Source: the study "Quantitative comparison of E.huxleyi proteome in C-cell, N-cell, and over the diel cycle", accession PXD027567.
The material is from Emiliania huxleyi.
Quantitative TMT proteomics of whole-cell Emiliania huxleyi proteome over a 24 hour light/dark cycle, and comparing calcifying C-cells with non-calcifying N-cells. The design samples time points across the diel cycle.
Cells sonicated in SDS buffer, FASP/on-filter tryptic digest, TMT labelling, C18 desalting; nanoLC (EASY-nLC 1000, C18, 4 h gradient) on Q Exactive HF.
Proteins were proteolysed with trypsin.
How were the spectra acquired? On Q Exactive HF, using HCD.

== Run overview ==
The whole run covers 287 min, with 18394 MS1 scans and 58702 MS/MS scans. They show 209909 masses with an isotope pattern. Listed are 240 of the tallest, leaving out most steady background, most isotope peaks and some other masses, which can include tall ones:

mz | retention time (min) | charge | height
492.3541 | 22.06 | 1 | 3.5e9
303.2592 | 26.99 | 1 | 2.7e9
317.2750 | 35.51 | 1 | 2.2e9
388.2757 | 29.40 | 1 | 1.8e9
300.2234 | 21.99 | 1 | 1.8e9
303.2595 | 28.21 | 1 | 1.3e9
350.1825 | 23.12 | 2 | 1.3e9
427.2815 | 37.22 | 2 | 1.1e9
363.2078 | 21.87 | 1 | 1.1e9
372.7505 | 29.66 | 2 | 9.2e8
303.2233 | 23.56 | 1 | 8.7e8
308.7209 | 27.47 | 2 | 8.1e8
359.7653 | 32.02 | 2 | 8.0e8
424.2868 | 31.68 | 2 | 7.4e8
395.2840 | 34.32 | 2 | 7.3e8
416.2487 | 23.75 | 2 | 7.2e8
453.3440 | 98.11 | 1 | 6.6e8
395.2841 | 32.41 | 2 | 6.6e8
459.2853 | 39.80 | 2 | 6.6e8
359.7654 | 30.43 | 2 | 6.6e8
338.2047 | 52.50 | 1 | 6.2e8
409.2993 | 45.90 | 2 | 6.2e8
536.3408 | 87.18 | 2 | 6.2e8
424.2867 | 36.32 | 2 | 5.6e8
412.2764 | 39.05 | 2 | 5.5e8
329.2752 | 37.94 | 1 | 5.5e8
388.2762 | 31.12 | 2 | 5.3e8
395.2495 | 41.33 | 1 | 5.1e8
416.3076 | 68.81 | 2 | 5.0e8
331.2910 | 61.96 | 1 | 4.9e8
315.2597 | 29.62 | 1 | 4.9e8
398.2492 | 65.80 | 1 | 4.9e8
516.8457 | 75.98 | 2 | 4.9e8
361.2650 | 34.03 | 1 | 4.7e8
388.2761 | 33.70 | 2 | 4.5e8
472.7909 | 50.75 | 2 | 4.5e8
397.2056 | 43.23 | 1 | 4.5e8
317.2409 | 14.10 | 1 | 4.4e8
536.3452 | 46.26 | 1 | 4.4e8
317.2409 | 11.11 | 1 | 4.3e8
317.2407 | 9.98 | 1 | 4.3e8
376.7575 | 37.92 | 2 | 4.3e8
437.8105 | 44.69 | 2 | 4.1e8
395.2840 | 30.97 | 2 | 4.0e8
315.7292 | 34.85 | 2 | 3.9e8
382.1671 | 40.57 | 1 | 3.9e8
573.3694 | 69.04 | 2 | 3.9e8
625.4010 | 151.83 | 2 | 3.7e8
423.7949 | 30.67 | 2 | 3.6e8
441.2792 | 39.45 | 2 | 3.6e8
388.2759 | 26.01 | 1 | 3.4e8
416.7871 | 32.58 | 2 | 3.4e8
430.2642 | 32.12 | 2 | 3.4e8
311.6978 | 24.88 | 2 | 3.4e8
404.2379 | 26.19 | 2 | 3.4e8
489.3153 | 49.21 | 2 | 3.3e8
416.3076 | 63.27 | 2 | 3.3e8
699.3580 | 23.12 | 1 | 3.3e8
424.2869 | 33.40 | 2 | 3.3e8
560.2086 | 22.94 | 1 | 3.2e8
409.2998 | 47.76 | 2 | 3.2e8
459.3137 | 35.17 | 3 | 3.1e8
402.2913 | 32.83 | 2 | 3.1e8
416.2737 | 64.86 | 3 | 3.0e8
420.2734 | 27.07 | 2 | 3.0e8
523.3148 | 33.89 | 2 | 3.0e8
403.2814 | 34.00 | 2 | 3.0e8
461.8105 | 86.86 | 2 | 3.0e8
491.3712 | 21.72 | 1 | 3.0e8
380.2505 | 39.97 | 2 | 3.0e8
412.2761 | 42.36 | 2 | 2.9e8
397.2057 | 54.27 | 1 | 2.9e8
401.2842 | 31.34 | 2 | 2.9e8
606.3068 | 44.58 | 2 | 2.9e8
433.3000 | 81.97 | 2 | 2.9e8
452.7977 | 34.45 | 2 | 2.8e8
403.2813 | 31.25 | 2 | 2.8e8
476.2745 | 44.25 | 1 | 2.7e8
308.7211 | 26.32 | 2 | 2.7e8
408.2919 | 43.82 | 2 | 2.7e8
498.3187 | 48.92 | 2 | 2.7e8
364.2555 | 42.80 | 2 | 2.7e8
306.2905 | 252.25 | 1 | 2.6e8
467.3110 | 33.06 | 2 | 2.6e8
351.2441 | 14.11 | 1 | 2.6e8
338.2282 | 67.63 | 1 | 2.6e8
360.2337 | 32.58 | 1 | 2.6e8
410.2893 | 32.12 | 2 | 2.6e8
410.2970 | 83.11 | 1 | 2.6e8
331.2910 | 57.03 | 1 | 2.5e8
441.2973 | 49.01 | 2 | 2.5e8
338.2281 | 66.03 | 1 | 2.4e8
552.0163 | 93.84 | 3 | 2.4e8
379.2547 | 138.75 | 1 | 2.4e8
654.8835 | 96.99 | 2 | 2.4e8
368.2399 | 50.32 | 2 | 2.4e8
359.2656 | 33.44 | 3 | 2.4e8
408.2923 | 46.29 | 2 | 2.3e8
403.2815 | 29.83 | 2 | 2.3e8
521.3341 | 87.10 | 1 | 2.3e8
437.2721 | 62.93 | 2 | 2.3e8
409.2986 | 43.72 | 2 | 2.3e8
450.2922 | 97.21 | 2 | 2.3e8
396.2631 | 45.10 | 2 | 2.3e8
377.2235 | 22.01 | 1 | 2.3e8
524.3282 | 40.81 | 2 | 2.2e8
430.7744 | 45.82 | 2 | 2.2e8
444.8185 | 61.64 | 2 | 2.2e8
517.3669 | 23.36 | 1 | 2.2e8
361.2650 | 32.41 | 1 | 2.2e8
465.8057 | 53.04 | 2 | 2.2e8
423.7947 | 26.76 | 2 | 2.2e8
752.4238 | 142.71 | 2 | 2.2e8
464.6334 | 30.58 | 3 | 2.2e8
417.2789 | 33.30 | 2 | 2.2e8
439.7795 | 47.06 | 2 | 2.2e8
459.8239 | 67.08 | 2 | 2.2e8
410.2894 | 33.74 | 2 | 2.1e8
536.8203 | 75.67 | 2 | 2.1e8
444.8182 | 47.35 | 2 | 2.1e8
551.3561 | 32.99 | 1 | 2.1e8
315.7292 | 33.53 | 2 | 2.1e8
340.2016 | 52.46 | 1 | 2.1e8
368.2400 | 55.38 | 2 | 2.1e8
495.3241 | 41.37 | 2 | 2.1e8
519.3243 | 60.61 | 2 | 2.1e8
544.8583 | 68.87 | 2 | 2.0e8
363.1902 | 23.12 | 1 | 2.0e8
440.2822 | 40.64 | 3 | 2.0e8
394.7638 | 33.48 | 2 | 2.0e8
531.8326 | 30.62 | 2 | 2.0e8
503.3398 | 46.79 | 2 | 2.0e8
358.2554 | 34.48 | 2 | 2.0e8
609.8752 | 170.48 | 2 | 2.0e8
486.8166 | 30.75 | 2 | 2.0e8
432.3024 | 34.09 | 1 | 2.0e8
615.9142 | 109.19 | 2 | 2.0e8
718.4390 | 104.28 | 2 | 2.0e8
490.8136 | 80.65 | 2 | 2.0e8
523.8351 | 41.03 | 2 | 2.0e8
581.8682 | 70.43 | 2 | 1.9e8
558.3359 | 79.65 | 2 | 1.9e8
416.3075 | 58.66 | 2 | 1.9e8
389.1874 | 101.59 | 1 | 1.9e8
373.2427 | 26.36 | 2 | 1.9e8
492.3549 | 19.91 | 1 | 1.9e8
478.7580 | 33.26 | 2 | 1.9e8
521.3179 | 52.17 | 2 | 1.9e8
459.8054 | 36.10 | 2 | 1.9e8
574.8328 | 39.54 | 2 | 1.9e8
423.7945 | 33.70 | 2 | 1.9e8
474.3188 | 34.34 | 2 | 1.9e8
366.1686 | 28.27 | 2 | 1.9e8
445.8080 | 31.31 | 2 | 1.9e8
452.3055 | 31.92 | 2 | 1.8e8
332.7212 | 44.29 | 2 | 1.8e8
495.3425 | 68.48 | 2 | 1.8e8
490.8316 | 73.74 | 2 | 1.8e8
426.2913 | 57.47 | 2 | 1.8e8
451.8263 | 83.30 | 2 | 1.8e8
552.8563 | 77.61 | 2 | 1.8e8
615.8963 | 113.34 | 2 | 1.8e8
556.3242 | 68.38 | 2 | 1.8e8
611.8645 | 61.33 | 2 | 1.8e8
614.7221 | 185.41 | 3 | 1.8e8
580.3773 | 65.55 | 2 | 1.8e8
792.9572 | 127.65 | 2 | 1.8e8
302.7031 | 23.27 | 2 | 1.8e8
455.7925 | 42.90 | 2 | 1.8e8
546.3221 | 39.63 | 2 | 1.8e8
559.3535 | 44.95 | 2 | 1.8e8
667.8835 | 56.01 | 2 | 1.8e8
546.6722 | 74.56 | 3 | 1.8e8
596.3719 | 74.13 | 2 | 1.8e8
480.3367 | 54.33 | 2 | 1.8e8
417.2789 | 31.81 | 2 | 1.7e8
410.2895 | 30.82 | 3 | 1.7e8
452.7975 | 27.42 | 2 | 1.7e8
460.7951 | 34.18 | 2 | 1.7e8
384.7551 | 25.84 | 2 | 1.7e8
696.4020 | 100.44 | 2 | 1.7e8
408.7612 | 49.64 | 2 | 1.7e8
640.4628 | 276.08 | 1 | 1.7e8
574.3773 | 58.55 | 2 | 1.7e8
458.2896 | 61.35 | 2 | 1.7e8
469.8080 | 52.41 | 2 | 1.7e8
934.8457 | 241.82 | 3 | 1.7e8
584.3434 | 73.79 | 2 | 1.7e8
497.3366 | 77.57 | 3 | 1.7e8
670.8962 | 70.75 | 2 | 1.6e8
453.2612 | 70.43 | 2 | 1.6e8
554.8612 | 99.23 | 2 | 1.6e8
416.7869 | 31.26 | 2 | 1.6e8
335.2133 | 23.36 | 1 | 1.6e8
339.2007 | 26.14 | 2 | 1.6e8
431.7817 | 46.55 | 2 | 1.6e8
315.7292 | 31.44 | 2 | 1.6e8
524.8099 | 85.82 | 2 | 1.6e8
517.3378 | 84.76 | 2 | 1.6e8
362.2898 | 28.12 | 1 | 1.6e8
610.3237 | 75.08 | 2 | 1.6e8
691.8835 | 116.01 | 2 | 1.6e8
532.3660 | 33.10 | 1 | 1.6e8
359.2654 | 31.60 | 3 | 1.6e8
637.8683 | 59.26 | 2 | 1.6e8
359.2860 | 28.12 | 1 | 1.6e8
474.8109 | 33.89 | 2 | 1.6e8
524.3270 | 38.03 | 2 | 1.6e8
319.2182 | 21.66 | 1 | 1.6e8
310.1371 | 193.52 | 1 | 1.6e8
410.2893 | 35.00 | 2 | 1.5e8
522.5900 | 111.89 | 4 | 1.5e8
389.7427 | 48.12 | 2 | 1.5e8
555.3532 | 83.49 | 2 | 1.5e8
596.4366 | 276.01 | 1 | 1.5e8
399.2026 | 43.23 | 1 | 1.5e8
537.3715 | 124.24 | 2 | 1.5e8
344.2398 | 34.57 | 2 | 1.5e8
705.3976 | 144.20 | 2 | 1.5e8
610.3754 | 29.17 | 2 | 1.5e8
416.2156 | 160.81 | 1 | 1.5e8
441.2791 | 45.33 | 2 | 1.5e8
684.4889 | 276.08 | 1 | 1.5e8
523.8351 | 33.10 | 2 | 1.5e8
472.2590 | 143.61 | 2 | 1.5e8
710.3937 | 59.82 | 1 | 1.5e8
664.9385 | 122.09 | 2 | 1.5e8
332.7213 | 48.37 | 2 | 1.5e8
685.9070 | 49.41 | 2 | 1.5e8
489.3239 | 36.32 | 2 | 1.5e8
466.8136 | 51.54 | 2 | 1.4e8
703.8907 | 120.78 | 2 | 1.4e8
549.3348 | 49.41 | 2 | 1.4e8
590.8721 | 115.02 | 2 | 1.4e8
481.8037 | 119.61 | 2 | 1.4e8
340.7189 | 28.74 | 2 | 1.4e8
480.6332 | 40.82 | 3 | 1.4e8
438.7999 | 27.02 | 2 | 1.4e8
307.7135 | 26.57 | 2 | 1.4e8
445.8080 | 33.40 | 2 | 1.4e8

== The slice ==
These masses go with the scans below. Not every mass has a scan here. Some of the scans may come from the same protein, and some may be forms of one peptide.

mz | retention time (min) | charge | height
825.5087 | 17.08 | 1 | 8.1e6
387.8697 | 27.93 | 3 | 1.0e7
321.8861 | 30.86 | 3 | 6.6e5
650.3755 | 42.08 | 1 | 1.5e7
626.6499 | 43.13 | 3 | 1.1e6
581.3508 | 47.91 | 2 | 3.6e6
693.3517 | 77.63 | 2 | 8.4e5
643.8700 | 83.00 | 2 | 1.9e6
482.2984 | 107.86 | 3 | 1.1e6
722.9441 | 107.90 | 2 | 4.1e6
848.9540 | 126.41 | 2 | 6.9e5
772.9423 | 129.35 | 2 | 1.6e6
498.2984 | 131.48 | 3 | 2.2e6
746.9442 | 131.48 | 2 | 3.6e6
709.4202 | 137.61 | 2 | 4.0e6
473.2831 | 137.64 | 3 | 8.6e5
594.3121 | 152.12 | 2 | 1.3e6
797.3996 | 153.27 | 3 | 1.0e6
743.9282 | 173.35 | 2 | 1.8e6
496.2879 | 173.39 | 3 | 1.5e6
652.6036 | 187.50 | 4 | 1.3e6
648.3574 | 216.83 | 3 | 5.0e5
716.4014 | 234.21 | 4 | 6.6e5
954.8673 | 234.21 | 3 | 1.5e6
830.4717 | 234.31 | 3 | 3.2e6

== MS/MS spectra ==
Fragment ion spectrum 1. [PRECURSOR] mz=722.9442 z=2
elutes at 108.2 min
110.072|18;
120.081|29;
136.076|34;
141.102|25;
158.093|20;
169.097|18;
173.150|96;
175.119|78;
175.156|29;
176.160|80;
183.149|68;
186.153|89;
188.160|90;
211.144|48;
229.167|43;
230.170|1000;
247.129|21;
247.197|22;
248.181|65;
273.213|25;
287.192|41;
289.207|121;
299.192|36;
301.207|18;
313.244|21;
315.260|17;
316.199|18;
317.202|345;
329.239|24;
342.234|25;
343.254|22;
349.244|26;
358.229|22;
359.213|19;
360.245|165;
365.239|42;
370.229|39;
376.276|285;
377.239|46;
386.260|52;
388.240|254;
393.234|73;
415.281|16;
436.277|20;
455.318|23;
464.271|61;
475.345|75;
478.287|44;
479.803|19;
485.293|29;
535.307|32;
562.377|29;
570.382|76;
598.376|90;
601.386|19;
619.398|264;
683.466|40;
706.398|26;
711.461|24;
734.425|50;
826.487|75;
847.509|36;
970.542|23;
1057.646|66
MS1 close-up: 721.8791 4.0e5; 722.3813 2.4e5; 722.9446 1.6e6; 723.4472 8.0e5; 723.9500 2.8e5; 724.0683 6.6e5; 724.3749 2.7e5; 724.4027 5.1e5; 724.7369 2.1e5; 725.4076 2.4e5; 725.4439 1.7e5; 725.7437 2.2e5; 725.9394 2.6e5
Shortlist:
1) [TMT6plex]-SAPIIDGSVK[TMT6plex] (0.99)
From: WH2 domain-containing protein (EMIHUDRAFT_252747, R1DGZ3)
Fragment matches: 230.170 is tag ion, 317.202 is b1, 376.276 is y1, 619.398 is y4, 388.240 is b2, 360.245 is a2, 289.207 is a1, 598.376 is b4, 570.382 is a4, 826.487 is b6, 475.345 is y2, 183.149 is PI-28 internal, 1057.646 is y8, 734.425 is y5, 211.144 is PI internal, 683.466 is a5, 370.229 is b2-18, 847.509 is y6, 485.293 is b3, 562.377 is y3, 141.102 is AP-28 internal, 711.461 is b5, 970.542 is b8, 601.386 is y4-18, 169.097 is AP internal

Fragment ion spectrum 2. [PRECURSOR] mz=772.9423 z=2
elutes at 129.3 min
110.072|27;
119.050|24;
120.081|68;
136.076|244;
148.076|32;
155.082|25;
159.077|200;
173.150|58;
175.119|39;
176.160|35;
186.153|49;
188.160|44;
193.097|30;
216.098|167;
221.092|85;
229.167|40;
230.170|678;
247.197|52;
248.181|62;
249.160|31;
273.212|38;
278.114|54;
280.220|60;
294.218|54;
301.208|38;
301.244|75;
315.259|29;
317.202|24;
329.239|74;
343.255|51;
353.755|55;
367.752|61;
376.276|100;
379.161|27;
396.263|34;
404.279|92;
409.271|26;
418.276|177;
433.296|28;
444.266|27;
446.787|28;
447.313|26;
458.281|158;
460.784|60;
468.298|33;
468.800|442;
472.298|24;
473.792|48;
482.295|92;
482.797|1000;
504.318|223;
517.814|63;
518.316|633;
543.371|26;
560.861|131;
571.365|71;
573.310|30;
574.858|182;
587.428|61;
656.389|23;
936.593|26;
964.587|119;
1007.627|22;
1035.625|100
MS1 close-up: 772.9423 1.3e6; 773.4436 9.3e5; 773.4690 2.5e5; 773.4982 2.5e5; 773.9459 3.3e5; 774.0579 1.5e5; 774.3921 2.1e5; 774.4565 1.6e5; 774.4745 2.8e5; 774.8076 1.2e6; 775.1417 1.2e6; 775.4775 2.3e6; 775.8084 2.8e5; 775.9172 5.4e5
Shortlist:
1) [TMT6plex]-K[TMT6plex]FTEAIYGGT (0.70)
2) other (0.30)
From: Uncharacterized protein (EMIHUDRAFT_455078, R1DLJ1), if the peptide is right
Fragment matches: 230.170 is tag ion, 518.316 is b5^2, 136.076 is Imm-Y, 159.077 is y2-18, 574.858 is b6^2, 216.098 is y3-18, 964.587 is b4, 1035.625 is b5, 120.081 is Imm-F, 587.428 is b1, 278.114 is YGG internal, 379.161 is y4-18, 936.593 is a4, 656.389 is b7^2, 1007.627 is a5

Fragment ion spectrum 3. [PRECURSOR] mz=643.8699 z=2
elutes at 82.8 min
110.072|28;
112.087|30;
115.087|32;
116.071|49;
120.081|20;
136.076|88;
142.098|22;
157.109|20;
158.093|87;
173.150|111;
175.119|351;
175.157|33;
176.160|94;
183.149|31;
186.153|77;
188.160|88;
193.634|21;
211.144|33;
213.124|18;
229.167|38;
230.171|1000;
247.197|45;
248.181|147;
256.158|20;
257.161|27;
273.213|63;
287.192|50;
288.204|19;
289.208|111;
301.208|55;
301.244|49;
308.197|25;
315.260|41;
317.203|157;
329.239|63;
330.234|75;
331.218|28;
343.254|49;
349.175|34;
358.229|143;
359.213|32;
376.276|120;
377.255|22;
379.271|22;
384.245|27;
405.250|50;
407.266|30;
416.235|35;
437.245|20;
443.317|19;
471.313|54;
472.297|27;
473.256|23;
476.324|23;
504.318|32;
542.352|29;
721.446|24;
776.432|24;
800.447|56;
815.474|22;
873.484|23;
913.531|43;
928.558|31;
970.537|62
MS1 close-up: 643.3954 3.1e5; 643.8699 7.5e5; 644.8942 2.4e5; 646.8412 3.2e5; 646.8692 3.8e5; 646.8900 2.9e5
Shortlist:
1) [TMT6plex]-SPPPLVYER (0.80)
2) other (0.20)
From: Uncharacterized protein (EMIHUDRAFT_234939, R1EZ05), if the peptide is right
Fragment matches: 230.171 is tag ion, 175.119 is y1, 317.203 is b1, 289.208 is a1, 136.076 is Imm-Y, 158.093 is y1-17, 970.537 is y8, 405.250 is PPPL internal, 504.318 is PPPLV internal, 407.266 is PPLV internal, 112.087 is Imm-R-17, 308.197 is PPL internal, 776.432 is y6, 721.446 is b5, 873.484 is y7, 437.245 is y7^2, 157.109 is y1-18

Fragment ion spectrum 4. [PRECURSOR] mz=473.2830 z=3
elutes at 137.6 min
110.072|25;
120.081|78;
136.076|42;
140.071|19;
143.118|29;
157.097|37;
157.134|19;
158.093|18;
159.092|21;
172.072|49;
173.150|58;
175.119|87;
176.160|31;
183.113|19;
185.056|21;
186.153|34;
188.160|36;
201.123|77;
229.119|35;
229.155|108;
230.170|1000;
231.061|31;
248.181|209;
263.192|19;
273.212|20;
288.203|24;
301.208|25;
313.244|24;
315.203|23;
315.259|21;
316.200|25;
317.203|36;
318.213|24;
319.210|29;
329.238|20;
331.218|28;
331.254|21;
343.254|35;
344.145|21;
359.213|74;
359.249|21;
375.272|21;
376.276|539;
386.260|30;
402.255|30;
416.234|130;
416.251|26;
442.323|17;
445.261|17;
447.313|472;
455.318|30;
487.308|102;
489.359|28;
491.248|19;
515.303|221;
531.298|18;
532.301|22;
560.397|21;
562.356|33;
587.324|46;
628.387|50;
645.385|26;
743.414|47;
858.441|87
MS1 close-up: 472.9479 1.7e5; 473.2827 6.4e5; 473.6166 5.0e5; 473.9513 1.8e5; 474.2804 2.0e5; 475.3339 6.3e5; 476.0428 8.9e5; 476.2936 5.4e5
Shortlist:
1) [TMT6plex]-EGVLDDIAK[TMT6plex] (0.99)
From: WH2 domain-containing protein (EMIHUDRAFT_252747, R1DGZ3)
Fragment matches: 230.170 is tag ion, 376.276 is y1, 447.313 is y2, 515.303 is b3, 416.234 is b2, 487.308 is a3, 858.441 is b6, 359.213 is b1, 628.387 is b4, 743.414 is b5, 331.218 is a1, 359.249 is y1-17, 560.397 is y3, 344.145 is LDD internal

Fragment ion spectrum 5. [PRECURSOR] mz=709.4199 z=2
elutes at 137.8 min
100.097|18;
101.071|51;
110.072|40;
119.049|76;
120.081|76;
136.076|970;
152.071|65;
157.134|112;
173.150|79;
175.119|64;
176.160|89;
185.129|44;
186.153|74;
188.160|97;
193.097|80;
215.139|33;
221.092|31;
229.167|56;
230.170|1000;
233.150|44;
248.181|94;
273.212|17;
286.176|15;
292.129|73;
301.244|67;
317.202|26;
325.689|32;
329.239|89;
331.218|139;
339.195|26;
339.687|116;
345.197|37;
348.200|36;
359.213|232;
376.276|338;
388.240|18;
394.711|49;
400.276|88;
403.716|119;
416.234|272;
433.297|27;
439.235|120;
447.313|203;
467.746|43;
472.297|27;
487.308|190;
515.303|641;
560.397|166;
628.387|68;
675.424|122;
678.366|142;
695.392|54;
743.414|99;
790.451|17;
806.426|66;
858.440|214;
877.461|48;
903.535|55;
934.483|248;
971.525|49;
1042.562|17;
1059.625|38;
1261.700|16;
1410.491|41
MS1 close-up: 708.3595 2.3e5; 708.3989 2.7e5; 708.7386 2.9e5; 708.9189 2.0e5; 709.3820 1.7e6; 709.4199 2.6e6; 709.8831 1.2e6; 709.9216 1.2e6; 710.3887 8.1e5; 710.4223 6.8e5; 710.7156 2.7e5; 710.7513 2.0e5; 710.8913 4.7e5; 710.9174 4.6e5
The same neutral mass as scan 4, in a different charge state and at about the same time. Recurring here: that scan's b2, b3, b4, b5, b6, y1, y2 and y3.
Shortlist:
1) [TMT6plex]-EGVLDDIAK[TMT6plex] (0.99)
From: WH2 domain-containing protein (EMIHUDRAFT_252747, R1DGZ3)
Fragment matches: 230.170 is tag ion, 515.303 is b3, 376.276 is y1, 416.234 is b2, 359.213 is b1, 858.440 is b6, 447.313 is y2, 487.308 is a3, 560.397 is y3, 331.218 is a1, 675.424 is y4, 743.414 is b5, 628.387 is b4, 903.535 is y6, 971.525 is b7, 1059.625 is y8, 388.240 is a2, 790.451 is y5, 1042.562 is b8

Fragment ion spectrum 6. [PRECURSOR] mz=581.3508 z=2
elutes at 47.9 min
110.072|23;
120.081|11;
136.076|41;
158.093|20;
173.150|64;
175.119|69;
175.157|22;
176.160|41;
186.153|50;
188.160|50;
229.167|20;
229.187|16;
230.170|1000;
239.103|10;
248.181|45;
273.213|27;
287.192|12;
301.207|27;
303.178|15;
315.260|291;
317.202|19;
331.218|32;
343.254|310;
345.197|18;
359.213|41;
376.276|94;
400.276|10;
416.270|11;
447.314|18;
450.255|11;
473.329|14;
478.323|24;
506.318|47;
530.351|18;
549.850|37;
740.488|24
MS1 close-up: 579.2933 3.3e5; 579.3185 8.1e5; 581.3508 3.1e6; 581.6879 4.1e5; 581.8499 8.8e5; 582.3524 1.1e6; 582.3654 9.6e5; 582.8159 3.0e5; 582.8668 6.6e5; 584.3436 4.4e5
Shortlist:
1) [TMT6plex]-AVLSETRR as its M+1 isotope (0.15)
2) [TMT6plex]-DAALGEK[TMT6plex] (0.10)
3) other (0.75)
More than one peptide fits the precursor and some of the fragments.
Fragment matches (first sequence): 230.170 is tag ion, 175.119 is y1, 331.218 is y2, 273.213 is a1, 301.207 is b1, 158.093 is y1-17, 400.276 is b2

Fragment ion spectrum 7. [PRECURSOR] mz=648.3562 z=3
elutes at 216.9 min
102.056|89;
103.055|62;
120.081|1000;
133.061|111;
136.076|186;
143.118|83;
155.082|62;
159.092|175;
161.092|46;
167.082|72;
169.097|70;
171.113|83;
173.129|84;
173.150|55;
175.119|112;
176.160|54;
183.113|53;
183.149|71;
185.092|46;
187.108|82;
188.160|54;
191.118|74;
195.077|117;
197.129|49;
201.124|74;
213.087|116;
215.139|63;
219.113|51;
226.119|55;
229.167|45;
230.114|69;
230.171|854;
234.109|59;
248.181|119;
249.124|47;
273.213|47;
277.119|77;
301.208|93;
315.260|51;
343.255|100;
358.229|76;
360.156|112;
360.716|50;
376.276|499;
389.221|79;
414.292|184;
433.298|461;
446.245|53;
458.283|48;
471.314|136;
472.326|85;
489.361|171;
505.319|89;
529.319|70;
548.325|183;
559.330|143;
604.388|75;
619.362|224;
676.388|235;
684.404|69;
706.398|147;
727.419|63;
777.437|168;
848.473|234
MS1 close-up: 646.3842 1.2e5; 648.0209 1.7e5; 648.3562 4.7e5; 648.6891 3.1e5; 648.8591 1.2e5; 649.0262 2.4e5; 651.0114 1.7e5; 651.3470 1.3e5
Shortlist:
1) [TMT6plex]-DTLFAAFETVAN[Deamidated]GK[TMT6plex] (0.90)
From: Uncharacterized protein (EMIHUDRAFT_455078, R1DLJ1)
Fragment matches: 120.081 is Imm-F, 230.171 is tag ion, 376.276 is y1, 433.298 is y2, 848.473 is b6, 619.362 is y4, 548.325 is y3, 777.437 is b5, 706.398 is b4, 559.330 is b3, 102.056 is Imm-E, 446.245 is b2

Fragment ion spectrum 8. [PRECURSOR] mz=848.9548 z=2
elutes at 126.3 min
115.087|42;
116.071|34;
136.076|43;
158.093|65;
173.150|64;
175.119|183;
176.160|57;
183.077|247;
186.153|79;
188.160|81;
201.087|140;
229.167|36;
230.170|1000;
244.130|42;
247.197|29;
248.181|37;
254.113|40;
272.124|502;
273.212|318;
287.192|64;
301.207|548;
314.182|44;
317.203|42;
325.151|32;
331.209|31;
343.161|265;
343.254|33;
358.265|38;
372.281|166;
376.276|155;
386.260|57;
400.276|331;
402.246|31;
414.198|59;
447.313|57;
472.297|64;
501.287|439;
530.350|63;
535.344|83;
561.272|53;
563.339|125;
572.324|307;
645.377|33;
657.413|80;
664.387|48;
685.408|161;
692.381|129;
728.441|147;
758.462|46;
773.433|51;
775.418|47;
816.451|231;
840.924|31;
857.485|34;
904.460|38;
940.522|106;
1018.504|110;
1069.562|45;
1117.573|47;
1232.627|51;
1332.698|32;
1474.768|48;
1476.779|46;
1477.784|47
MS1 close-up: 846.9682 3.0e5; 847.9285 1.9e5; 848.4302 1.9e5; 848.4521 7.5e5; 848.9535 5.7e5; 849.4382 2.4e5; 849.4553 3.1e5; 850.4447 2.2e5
Shortlist:
1) [TMT6plex]-AVYEM[Oxidation]EGGVLAGVR as its M+1 isotope (0.99)
From: Uncharacterized protein (EHUX00137_LOCUS46799, A0A6V2Z4I5)
Fragment matches: 230.170 is tag ion, 301.207 is b1, 400.276 is b2, 273.212 is a1, 343.161 is EGGV internal, 816.451 is precursor-64^2, 175.119 is y1, 372.281 is a2, 728.441 is y8, 692.381 is b4, 563.339 is b3, 1018.504 is b8-64, 940.522 is y10-64, 535.344 is a3, 158.093 is y1-17, 1232.627 is y12-64, 664.387 is a4, 775.418 is b5-64, 1117.573 is b9-64, 1069.562 is y11-64, 314.182 is y3-17, 136.076 is Imm-Y, 904.460 is b6-64, 857.485 is y9, 402.246 is y4, 331.209 is y3

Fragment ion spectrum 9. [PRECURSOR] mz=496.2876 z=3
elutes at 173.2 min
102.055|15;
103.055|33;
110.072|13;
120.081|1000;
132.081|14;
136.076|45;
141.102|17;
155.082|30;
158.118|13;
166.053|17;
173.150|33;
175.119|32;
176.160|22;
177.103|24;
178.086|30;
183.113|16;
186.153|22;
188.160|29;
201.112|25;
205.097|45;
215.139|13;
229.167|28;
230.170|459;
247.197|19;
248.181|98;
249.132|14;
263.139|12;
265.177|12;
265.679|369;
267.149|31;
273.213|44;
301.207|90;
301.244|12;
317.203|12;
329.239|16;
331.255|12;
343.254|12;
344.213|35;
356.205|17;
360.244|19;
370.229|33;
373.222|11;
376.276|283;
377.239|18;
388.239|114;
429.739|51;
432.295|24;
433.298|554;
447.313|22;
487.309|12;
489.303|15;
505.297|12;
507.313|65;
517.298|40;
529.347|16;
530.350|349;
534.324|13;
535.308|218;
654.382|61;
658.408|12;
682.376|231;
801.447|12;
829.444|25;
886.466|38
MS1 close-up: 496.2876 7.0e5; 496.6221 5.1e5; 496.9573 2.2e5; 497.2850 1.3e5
Shortlist:
1) [TMT6plex]-ASFFFGAPGK[TMT6plex] (0.99)
From: Uncharacterized protein (EHUX00137_LOCUS46799, A0A6V2Z4I5)
Fragment matches: 120.081 is Imm-F, 433.298 is y2, 230.170 is tag ion, 265.679 is y3^2, 530.350 is y3, 376.276 is y1, 682.376 is b4, 535.308 is b3, 388.239 is b2, 301.207 is b1, 507.313 is a3, 654.382 is a4, 205.097 is FG internal, 273.213 is a1, 517.298 is b3-18, 886.466 is b6, 370.229 is b2-18, 155.082 is PG internal, 829.444 is b5, 177.103 is FG-28 internal, 360.244 is a2, 801.447 is a5, 658.408 is y5

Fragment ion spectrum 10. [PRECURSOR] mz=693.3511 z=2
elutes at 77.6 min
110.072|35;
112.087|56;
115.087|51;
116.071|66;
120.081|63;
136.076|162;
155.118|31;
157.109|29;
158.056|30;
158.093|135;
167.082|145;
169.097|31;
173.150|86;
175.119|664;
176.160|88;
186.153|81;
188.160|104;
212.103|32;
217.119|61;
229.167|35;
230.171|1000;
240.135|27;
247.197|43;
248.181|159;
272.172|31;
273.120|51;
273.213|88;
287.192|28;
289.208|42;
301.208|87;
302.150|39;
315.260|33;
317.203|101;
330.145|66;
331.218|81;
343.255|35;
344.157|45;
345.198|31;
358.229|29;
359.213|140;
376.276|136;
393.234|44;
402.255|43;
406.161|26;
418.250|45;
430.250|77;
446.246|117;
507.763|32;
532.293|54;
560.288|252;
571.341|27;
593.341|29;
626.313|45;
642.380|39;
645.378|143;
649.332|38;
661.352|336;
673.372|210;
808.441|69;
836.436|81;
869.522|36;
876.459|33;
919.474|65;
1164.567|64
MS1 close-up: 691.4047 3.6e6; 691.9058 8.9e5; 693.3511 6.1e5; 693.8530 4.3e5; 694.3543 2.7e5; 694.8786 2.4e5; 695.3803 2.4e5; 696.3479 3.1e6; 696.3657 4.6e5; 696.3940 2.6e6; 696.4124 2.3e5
Shortlist: no confident match

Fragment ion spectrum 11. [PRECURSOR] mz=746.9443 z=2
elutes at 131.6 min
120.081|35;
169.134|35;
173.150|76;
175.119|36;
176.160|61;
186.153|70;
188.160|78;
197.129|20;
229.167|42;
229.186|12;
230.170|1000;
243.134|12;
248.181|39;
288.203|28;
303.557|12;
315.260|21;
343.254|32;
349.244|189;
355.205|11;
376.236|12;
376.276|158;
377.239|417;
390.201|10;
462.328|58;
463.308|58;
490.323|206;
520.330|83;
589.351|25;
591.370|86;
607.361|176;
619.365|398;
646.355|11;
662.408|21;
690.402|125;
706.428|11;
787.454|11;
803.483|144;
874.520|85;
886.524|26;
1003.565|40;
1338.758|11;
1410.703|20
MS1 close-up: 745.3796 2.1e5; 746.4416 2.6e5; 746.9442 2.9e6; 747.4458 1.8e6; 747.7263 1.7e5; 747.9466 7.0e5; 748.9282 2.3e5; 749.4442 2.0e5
Shortlist:
1) [TMT6plex]-FLEAPVSGSK[TMT6plex] (0.99)
From: Uncharacterized protein (EHUX00137_LOCUS46799, A0A6V2Z4I5)
Fragment matches: 230.170 is tag ion, 377.239 is b1, 619.365 is b3, 490.323 is b2, 349.244 is a1, 607.361 is y4, 376.276 is y1, 803.483 is y6, 690.402 is b4, 591.370 is a3, 874.520 is y7, 520.330 is y3, 462.328 is a2, 463.308 is y2, 1003.565 is y8, 120.081 is Imm-F, 169.134 is PV-28 internal, 886.524 is b6, 589.351 is y4-18, 662.408 is a4, 197.129 is PV internal, 243.134 is LE internal, 787.454 is b5, 706.428 is y5

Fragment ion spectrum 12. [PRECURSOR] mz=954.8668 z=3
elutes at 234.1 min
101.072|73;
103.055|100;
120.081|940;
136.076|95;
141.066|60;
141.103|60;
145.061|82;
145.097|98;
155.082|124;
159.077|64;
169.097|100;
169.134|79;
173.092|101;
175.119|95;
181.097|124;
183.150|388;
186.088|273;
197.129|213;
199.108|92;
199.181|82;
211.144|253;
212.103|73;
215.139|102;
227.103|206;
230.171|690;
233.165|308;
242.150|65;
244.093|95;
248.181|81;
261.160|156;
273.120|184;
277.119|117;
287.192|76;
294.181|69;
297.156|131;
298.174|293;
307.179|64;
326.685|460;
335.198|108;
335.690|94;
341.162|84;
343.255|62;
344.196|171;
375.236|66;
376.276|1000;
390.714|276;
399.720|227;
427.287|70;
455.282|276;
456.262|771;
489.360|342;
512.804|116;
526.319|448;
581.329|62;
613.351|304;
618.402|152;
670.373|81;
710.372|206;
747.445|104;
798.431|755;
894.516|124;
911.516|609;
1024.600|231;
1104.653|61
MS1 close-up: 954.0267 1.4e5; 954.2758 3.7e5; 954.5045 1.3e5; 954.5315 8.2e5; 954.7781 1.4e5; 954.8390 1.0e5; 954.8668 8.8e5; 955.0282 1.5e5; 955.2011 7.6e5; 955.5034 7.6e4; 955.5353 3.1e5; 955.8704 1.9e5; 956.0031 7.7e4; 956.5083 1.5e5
Shortlist:
1) [TMT6plex]-GPAASGQLIFLTAGDEPLFEEIK[TMT6plex] as its M+1 isotope (0.99)
From: Uncharacterized protein (EHUX00137_LOCUS46799, A0A6V2Z4I5)
Fragment matches: 376.276 is y1, 120.081 is Imm-F, 798.431 is b7, 230.171 is tag ion, 911.516 is b8, 526.319 is b4, 183.150 is PL-28 internal, 489.360 is y2, 233.165 is IF-28 internal, 613.351 is b5, 455.282 is b3, 186.088 is GQ internal, 211.144 is PL internal, 1024.600 is b9, 197.129 is LT-18 internal, 227.103 is EP internal, 273.120 is SGQ internal, 261.160 is IF internal, 618.402 is y3, 894.516 is y5, 155.082 is TA-18 internal, 277.119 is FE internal, 747.445 is y4, 215.139 is LT internal, 173.092 is TA internal, 169.097 is PA internal, 145.097 is TA-28 internal, 244.093 is AGD internal, 199.108 is EP-28 internal, 145.061 is SG internal, 670.373 is b6, 287.192 is b1, 101.072 is Imm-Q, 427.287 is a3, 242.150 is QL internal, 159.077 is AS internal, 1104.653 is y7, 141.103 is PA-28 internal, 141.066 is AS-18 internal

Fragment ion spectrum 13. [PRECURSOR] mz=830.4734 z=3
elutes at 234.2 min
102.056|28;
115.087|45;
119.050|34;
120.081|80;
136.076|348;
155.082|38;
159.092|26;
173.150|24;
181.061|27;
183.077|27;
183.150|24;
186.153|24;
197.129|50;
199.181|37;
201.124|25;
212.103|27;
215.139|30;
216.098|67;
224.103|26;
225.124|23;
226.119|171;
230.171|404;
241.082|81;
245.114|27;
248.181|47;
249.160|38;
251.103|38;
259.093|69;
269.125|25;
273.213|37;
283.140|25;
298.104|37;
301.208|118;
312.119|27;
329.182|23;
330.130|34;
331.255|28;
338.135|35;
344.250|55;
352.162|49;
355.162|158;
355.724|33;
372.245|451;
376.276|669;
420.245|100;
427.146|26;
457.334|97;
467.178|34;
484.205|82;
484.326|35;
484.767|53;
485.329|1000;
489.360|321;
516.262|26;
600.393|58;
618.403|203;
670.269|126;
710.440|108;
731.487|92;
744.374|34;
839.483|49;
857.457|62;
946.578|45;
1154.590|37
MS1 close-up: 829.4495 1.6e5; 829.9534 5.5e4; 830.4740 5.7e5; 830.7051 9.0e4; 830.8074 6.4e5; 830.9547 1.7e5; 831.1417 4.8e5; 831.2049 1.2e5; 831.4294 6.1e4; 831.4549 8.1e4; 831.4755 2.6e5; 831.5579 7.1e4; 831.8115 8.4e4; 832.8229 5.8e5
Shortlist:
1) [TMT6plex]-AAIPQEEADYLLSQLELK[TMT6plex] (0.99)
From: Uncharacterized protein (EMIHUDRAFT_455078, R1DLJ1)
Fragment matches: 485.329 is b3, 376.276 is y1, 372.245 is b2, 230.171 is tag ion, 136.076 is Imm-Y, 489.360 is y2, 618.403 is y3, 226.119 is PQ internal, 355.162 is PQE internal, 670.269 is PQEEAD internal, 301.208 is b1, 710.440 is b5, 457.334 is a3, 731.487 is y4, 484.205 is PQEE internal, 241.082 is EE-18 internal, 259.093 is EE internal, 216.098 is SQ internal, 600.393 is y3-18, 344.250 is a2, 839.483 is b6, 946.578 is y6, 1154.590 is b9, 273.213 is a1, 330.130 is EEA internal, 102.056 is Imm-E, 312.119 is EEA-18 internal, 201.124 is LS internal, 329.182 is LSQ internal

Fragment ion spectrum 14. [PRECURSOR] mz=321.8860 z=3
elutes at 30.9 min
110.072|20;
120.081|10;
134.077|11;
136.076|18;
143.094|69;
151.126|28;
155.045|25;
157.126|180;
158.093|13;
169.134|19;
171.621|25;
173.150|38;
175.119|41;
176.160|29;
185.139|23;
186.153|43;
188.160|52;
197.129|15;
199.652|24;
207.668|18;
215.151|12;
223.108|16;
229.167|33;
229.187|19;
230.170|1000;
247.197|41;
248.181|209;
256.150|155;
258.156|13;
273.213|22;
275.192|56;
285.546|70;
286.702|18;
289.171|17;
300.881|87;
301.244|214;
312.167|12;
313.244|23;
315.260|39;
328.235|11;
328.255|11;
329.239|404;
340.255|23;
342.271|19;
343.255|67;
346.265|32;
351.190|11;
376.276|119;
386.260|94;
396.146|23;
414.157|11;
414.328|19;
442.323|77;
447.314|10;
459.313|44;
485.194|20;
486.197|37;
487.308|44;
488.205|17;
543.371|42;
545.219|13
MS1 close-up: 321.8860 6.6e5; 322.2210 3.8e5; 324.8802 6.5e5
Shortlist: no peptide assigned

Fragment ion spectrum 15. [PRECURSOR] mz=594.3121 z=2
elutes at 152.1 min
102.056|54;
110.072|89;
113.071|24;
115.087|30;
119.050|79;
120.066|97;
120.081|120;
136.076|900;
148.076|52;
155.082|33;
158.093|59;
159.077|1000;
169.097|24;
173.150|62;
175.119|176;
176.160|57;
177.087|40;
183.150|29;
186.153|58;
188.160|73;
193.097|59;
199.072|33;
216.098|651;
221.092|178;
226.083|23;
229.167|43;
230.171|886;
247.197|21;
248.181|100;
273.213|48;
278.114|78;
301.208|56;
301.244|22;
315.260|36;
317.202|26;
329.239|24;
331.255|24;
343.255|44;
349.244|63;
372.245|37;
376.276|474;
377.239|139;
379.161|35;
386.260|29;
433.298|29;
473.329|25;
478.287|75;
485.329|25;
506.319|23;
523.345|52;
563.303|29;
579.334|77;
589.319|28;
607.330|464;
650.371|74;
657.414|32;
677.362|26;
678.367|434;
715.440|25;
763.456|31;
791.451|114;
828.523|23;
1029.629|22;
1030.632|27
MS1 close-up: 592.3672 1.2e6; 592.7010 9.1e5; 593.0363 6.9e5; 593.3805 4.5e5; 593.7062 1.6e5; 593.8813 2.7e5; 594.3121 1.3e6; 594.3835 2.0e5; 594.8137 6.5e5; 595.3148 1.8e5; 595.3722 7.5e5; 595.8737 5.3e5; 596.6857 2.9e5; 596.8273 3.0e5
Shortlist:
1) [TMT6plex]-FTEAIYGGT (0.85)
2) other (0.15)
From: Uncharacterized protein (EMIHUDRAFT_455078, R1DLJ1)
Fragment matches: 159.077 is y2-18, 136.076 is Imm-Y, 230.171 is tag ion, 216.098 is y3-18, 607.330 is b3, 678.367 is b4, 221.092 is YG internal, 377.239 is b1, 120.081 is Imm-F, 791.451 is b5, 120.066 is y1, 278.114 is YGG internal, 579.334 is a3, 478.287 is b2, 650.371 is a4, 349.244 is a1, 193.097 is YG-28 internal, 102.056 is y1-18, 177.087 is y2, 379.161 is y4-18, 763.456 is a5, 589.319 is b3-18

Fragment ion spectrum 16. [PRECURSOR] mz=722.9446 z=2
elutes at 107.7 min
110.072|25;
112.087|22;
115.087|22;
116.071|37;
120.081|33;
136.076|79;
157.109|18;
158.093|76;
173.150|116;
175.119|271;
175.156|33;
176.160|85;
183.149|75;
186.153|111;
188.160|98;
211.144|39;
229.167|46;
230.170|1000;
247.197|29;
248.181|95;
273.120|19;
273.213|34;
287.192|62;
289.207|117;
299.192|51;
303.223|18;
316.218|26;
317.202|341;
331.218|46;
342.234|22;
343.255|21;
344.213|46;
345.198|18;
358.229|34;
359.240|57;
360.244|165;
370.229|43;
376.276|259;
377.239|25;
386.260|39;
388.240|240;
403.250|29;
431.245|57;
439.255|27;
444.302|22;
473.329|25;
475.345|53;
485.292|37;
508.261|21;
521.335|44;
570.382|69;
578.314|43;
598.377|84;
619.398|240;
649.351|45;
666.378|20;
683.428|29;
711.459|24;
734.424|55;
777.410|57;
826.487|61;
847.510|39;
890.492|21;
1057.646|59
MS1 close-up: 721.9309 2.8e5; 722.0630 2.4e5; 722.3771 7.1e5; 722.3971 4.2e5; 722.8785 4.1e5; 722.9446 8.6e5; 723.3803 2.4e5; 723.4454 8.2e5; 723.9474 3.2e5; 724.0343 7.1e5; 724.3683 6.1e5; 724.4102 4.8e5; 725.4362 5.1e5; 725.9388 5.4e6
The same precursor as scan 1. Recurring here: that scan's b5, b6, y1, y2, y4, y5, y6 and y8.
Shortlist:
1) [TMT6plex]-SAPIIDGSVK[TMT6plex] (0.99)
From: WH2 domain-containing protein (EMIHUDRAFT_252747, R1DGZ3)
Fragment matches: 230.170 is tag ion, 317.202 is b1, 376.276 is y1, 388.240 is b2, 619.398 is y4, 360.244 is a2, 289.207 is a1, 598.377 is b4, 570.382 is a4, 826.487 is b6, 1057.646 is y8, 734.424 is y5, 475.345 is y2, 370.229 is b2-18, 847.510 is y6, 485.292 is b3, 439.255 is PIID internal, 711.459 is b5

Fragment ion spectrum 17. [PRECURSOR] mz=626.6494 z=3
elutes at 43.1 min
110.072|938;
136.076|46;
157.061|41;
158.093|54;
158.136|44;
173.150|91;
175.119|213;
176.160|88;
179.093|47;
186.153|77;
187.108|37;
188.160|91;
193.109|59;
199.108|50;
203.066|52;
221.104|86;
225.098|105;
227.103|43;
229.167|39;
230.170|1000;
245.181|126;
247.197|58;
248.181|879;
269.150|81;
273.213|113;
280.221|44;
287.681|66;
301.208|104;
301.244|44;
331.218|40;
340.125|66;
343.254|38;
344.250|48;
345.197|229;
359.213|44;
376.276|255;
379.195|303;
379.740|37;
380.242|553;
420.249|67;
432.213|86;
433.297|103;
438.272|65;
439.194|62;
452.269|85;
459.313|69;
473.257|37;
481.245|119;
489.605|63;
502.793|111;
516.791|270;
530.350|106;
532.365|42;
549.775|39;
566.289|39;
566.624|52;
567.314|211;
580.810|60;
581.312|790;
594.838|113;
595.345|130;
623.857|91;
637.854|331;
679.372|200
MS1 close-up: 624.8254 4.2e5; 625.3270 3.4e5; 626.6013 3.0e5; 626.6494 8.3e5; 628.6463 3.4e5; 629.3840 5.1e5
Shortlist:
1) [TMT6plex]-K[TMT6plex]GDGSEELM[Oxidation]HSDV (0.90)
From: Uncharacterized protein (EHUX00137_LOCUS7287, A0A6T0GYV0)
Fragment matches: 230.170 is tag ion, 110.072 is Imm-H, 581.312 is b7^2, 380.242 is b3^2, 637.854 is b8^2, 516.791 is b6^2, 452.269 is b5^2, 340.125 is HSD internal, 439.194 is y4-18

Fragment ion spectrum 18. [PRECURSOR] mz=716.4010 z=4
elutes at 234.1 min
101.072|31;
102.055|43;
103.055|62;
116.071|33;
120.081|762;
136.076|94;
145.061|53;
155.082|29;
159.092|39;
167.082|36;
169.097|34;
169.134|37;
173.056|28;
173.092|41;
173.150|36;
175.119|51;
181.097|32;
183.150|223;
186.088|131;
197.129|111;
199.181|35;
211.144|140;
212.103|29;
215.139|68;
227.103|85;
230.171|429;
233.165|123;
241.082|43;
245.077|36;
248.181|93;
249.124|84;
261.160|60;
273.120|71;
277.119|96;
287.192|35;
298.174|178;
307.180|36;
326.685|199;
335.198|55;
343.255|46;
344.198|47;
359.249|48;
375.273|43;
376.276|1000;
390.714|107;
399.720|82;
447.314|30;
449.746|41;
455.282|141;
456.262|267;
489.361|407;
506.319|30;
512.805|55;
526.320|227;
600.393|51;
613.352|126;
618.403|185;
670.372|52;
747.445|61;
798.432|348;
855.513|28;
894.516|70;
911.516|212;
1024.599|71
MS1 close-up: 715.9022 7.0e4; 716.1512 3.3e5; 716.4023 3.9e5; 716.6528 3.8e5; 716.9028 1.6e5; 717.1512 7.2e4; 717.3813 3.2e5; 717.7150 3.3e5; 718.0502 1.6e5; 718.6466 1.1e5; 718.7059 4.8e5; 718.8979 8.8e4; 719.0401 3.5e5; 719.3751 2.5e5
Shortlist:
1) [TMT6plex]-GPAASGQLIFLTAGDEPLFEEIK[TMT6plex] as its M+1 isotope (0.99)
From: Uncharacterized protein (EHUX00137_LOCUS46799, A0A6V2Z4I5)
Fragment matches: 376.276 is y1, 120.081 is Imm-F, 230.171 is tag ion, 489.361 is y2, 798.432 is b7, 526.320 is b4, 183.150 is PL-28 internal, 911.516 is b8, 618.403 is y3, 455.282 is b3, 211.144 is PL internal, 186.088 is GQ internal, 613.352 is b5, 233.165 is IF-28 internal, 197.129 is LT-18 internal, 277.119 is FE internal, 227.103 is EP internal, 249.124 is FE-28 internal, 1024.599 is b9, 273.120 is SGQ internal, 894.516 is y5, 215.139 is LT internal, 747.445 is y4, 261.160 is IF internal, 145.061 is SG internal, 670.372 is b6, 600.393 is y3-18, 359.249 is y1-17, 102.055 is Imm-E, 173.092 is TA internal, 245.077 is DE internal, 287.192 is b1, 169.097 is PA internal, 101.072 is Imm-Q, 155.082 is TA-18 internal, 173.056 is GD internal

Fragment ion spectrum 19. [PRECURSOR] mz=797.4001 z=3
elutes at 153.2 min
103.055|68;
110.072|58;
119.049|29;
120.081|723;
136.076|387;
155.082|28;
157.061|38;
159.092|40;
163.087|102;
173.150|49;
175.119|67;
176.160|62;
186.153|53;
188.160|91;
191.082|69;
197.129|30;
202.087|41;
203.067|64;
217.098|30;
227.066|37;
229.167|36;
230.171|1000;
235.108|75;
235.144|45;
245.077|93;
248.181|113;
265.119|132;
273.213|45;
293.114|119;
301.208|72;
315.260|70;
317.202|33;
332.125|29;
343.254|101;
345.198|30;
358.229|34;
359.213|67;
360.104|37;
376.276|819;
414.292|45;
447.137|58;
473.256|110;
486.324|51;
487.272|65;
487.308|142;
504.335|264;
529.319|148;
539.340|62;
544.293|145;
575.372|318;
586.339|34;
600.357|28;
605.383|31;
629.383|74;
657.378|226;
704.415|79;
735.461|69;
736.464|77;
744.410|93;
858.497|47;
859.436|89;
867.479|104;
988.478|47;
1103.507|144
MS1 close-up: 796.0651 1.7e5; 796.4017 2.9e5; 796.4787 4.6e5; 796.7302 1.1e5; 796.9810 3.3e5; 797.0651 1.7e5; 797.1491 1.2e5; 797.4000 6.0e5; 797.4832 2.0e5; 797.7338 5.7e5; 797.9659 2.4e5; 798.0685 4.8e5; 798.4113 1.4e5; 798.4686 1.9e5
Shortlist:
1) [TMT6plex]-EQGLSDEDFSSVYEAQK[TMT6plex] (0.99)
From: Uncharacterized protein (EHUX00137_LOCUS46799, A0A6V2Z4I5)
Fragment matches: 230.171 is tag ion, 376.276 is y1, 120.081 is Imm-F, 136.076 is Imm-Y, 575.372 is y3, 504.335 is y2, 657.378 is b4, 544.293 is b3, 1103.507 is b8, 487.308 is y2-17, 265.119 is YE-28 internal, 293.114 is YE internal, 867.479 is y5, 245.077 is DE internal, 744.410 is b5, 859.436 is b6, 704.415 is y4, 235.108 is FS internal, 629.383 is a4, 359.213 is b1, 487.272 is b2, 203.067 is SD internal, 447.137 is SDED internal, 486.324 is y2-18, 988.478 is b7, 360.104 is DED internal, 227.066 is DE-18 internal, 217.098 is FS-18 internal

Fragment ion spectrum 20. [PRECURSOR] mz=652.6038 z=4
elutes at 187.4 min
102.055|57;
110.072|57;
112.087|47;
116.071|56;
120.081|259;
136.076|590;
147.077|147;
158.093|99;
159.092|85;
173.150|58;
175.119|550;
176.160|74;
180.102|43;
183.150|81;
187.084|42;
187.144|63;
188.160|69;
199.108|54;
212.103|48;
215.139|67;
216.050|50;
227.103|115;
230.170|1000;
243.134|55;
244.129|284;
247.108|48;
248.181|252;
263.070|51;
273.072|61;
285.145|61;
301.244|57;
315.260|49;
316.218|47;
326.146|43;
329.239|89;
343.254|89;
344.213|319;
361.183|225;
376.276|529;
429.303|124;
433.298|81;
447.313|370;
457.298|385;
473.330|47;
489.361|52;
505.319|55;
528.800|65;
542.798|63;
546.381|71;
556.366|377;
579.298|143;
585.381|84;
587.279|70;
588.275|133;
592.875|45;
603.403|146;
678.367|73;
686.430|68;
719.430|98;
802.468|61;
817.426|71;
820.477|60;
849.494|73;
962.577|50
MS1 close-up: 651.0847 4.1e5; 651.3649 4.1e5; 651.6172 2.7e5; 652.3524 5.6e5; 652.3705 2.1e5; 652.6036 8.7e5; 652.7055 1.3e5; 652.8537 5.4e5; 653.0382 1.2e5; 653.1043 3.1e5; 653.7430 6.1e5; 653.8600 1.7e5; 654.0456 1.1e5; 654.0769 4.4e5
Shortlist: no confident match

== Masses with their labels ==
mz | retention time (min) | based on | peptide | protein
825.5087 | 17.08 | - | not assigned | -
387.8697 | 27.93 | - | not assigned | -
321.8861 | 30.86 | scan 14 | not assigned | -
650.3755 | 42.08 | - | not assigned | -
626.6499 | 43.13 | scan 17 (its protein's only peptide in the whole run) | [TMT6plex]-K[TMT6plex]GDGSEELM[Oxidation]HSDV | Uncharacterized protein (A0A6T0GYV0) (rests on one peptide)
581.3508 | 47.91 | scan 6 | [TMT6plex]-AVLSETRR as its M+1 isotope (only a guess) | -
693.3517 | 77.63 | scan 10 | not assigned | -
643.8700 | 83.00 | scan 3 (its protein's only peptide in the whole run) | [TMT6plex]-SPPPLVYER (uncertain) | Uncharacterized protein (R1EZ05), if the peptide is right (rests on one peptide)
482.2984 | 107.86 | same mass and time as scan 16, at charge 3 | [TMT6plex]-SAPIIDGSVK[TMT6plex] | WH2 domain-containing protein (R1DGZ3)
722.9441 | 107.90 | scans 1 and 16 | [TMT6plex]-SAPIIDGSVK[TMT6plex] | WH2 domain-containing protein (R1DGZ3)
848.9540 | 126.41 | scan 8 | [TMT6plex]-AVYEM[Oxidation]EGGVLAGVR as its M+1 isotope | Uncharacterized protein (A0A6V2Z4I5)
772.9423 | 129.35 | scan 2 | [TMT6plex]-K[TMT6plex]FTEAIYGGT (uncertain) | Uncharacterized protein (R1DLJ1), if the peptide is right
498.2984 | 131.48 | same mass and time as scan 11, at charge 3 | [TMT6plex]-FLEAPVSGSK[TMT6plex] | Uncharacterized protein (A0A6V2Z4I5)
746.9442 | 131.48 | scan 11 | [TMT6plex]-FLEAPVSGSK[TMT6plex] | Uncharacterized protein (A0A6V2Z4I5)
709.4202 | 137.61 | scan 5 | [TMT6plex]-EGVLDDIAK[TMT6plex] | WH2 domain-containing protein (R1DGZ3)
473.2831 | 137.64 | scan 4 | [TMT6plex]-EGVLDDIAK[TMT6plex] | WH2 domain-containing protein (R1DGZ3)
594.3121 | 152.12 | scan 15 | [TMT6plex]-FTEAIYGGT | Uncharacterized protein (R1DLJ1)
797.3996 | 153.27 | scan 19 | [TMT6plex]-EQGLSDEDFSSVYEAQK[TMT6plex] | Uncharacterized protein (A0A6V2Z4I5)
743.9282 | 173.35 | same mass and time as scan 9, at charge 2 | [TMT6plex]-ASFFFGAPGK[TMT6plex] | Uncharacterized protein (A0A6V2Z4I5)
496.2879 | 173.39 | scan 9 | [TMT6plex]-ASFFFGAPGK[TMT6plex] | Uncharacterized protein (A0A6V2Z4I5)
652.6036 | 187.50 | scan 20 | not assigned | -
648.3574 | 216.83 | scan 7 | [TMT6plex]-DTLFAAFETVAN[Deamidated]GK[TMT6plex] | Uncharacterized protein (R1DLJ1)
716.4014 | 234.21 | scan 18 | [TMT6plex]-GPAASGQLIFLTAGDEPLFEEIK[TMT6plex] as its M+1 isotope | Uncharacterized protein (A0A6V2Z4I5)
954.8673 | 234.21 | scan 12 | [TMT6plex]-GPAASGQLIFLTAGDEPLFEEIK[TMT6plex] as its M+1 isotope | Uncharacterized protein (A0A6V2Z4I5)
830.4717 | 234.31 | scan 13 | [TMT6plex]-AAIPQEEADYLLSQLELK[TMT6plex] | Uncharacterized protein (R1DLJ1)

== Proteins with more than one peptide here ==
- Scans 1, 4, 5 and 16: 2 peptides of WH2 domain-containing protein (EMIHUDRAFT_252747, R1DGZ3). These scans cover residues 19-27 and 82-91 of its 115 residues.
- Scans 7, 13 and 15: 3 peptides of Uncharacterized protein (EMIHUDRAFT_455078, R1DLJ1). These scans cover residues 786-799, 809-826 and 837-845 of its 845 residues. Scan 2 may belong here too.
- Scans 8, 9, 11, 12, 18 and 19: 5 peptides of Uncharacterized protein (EHUX00137_LOCUS46799, A0A6V2Z4I5). These scans cover residues 87-100, 130-162, 172-181 and 285-301 of its 305 residues.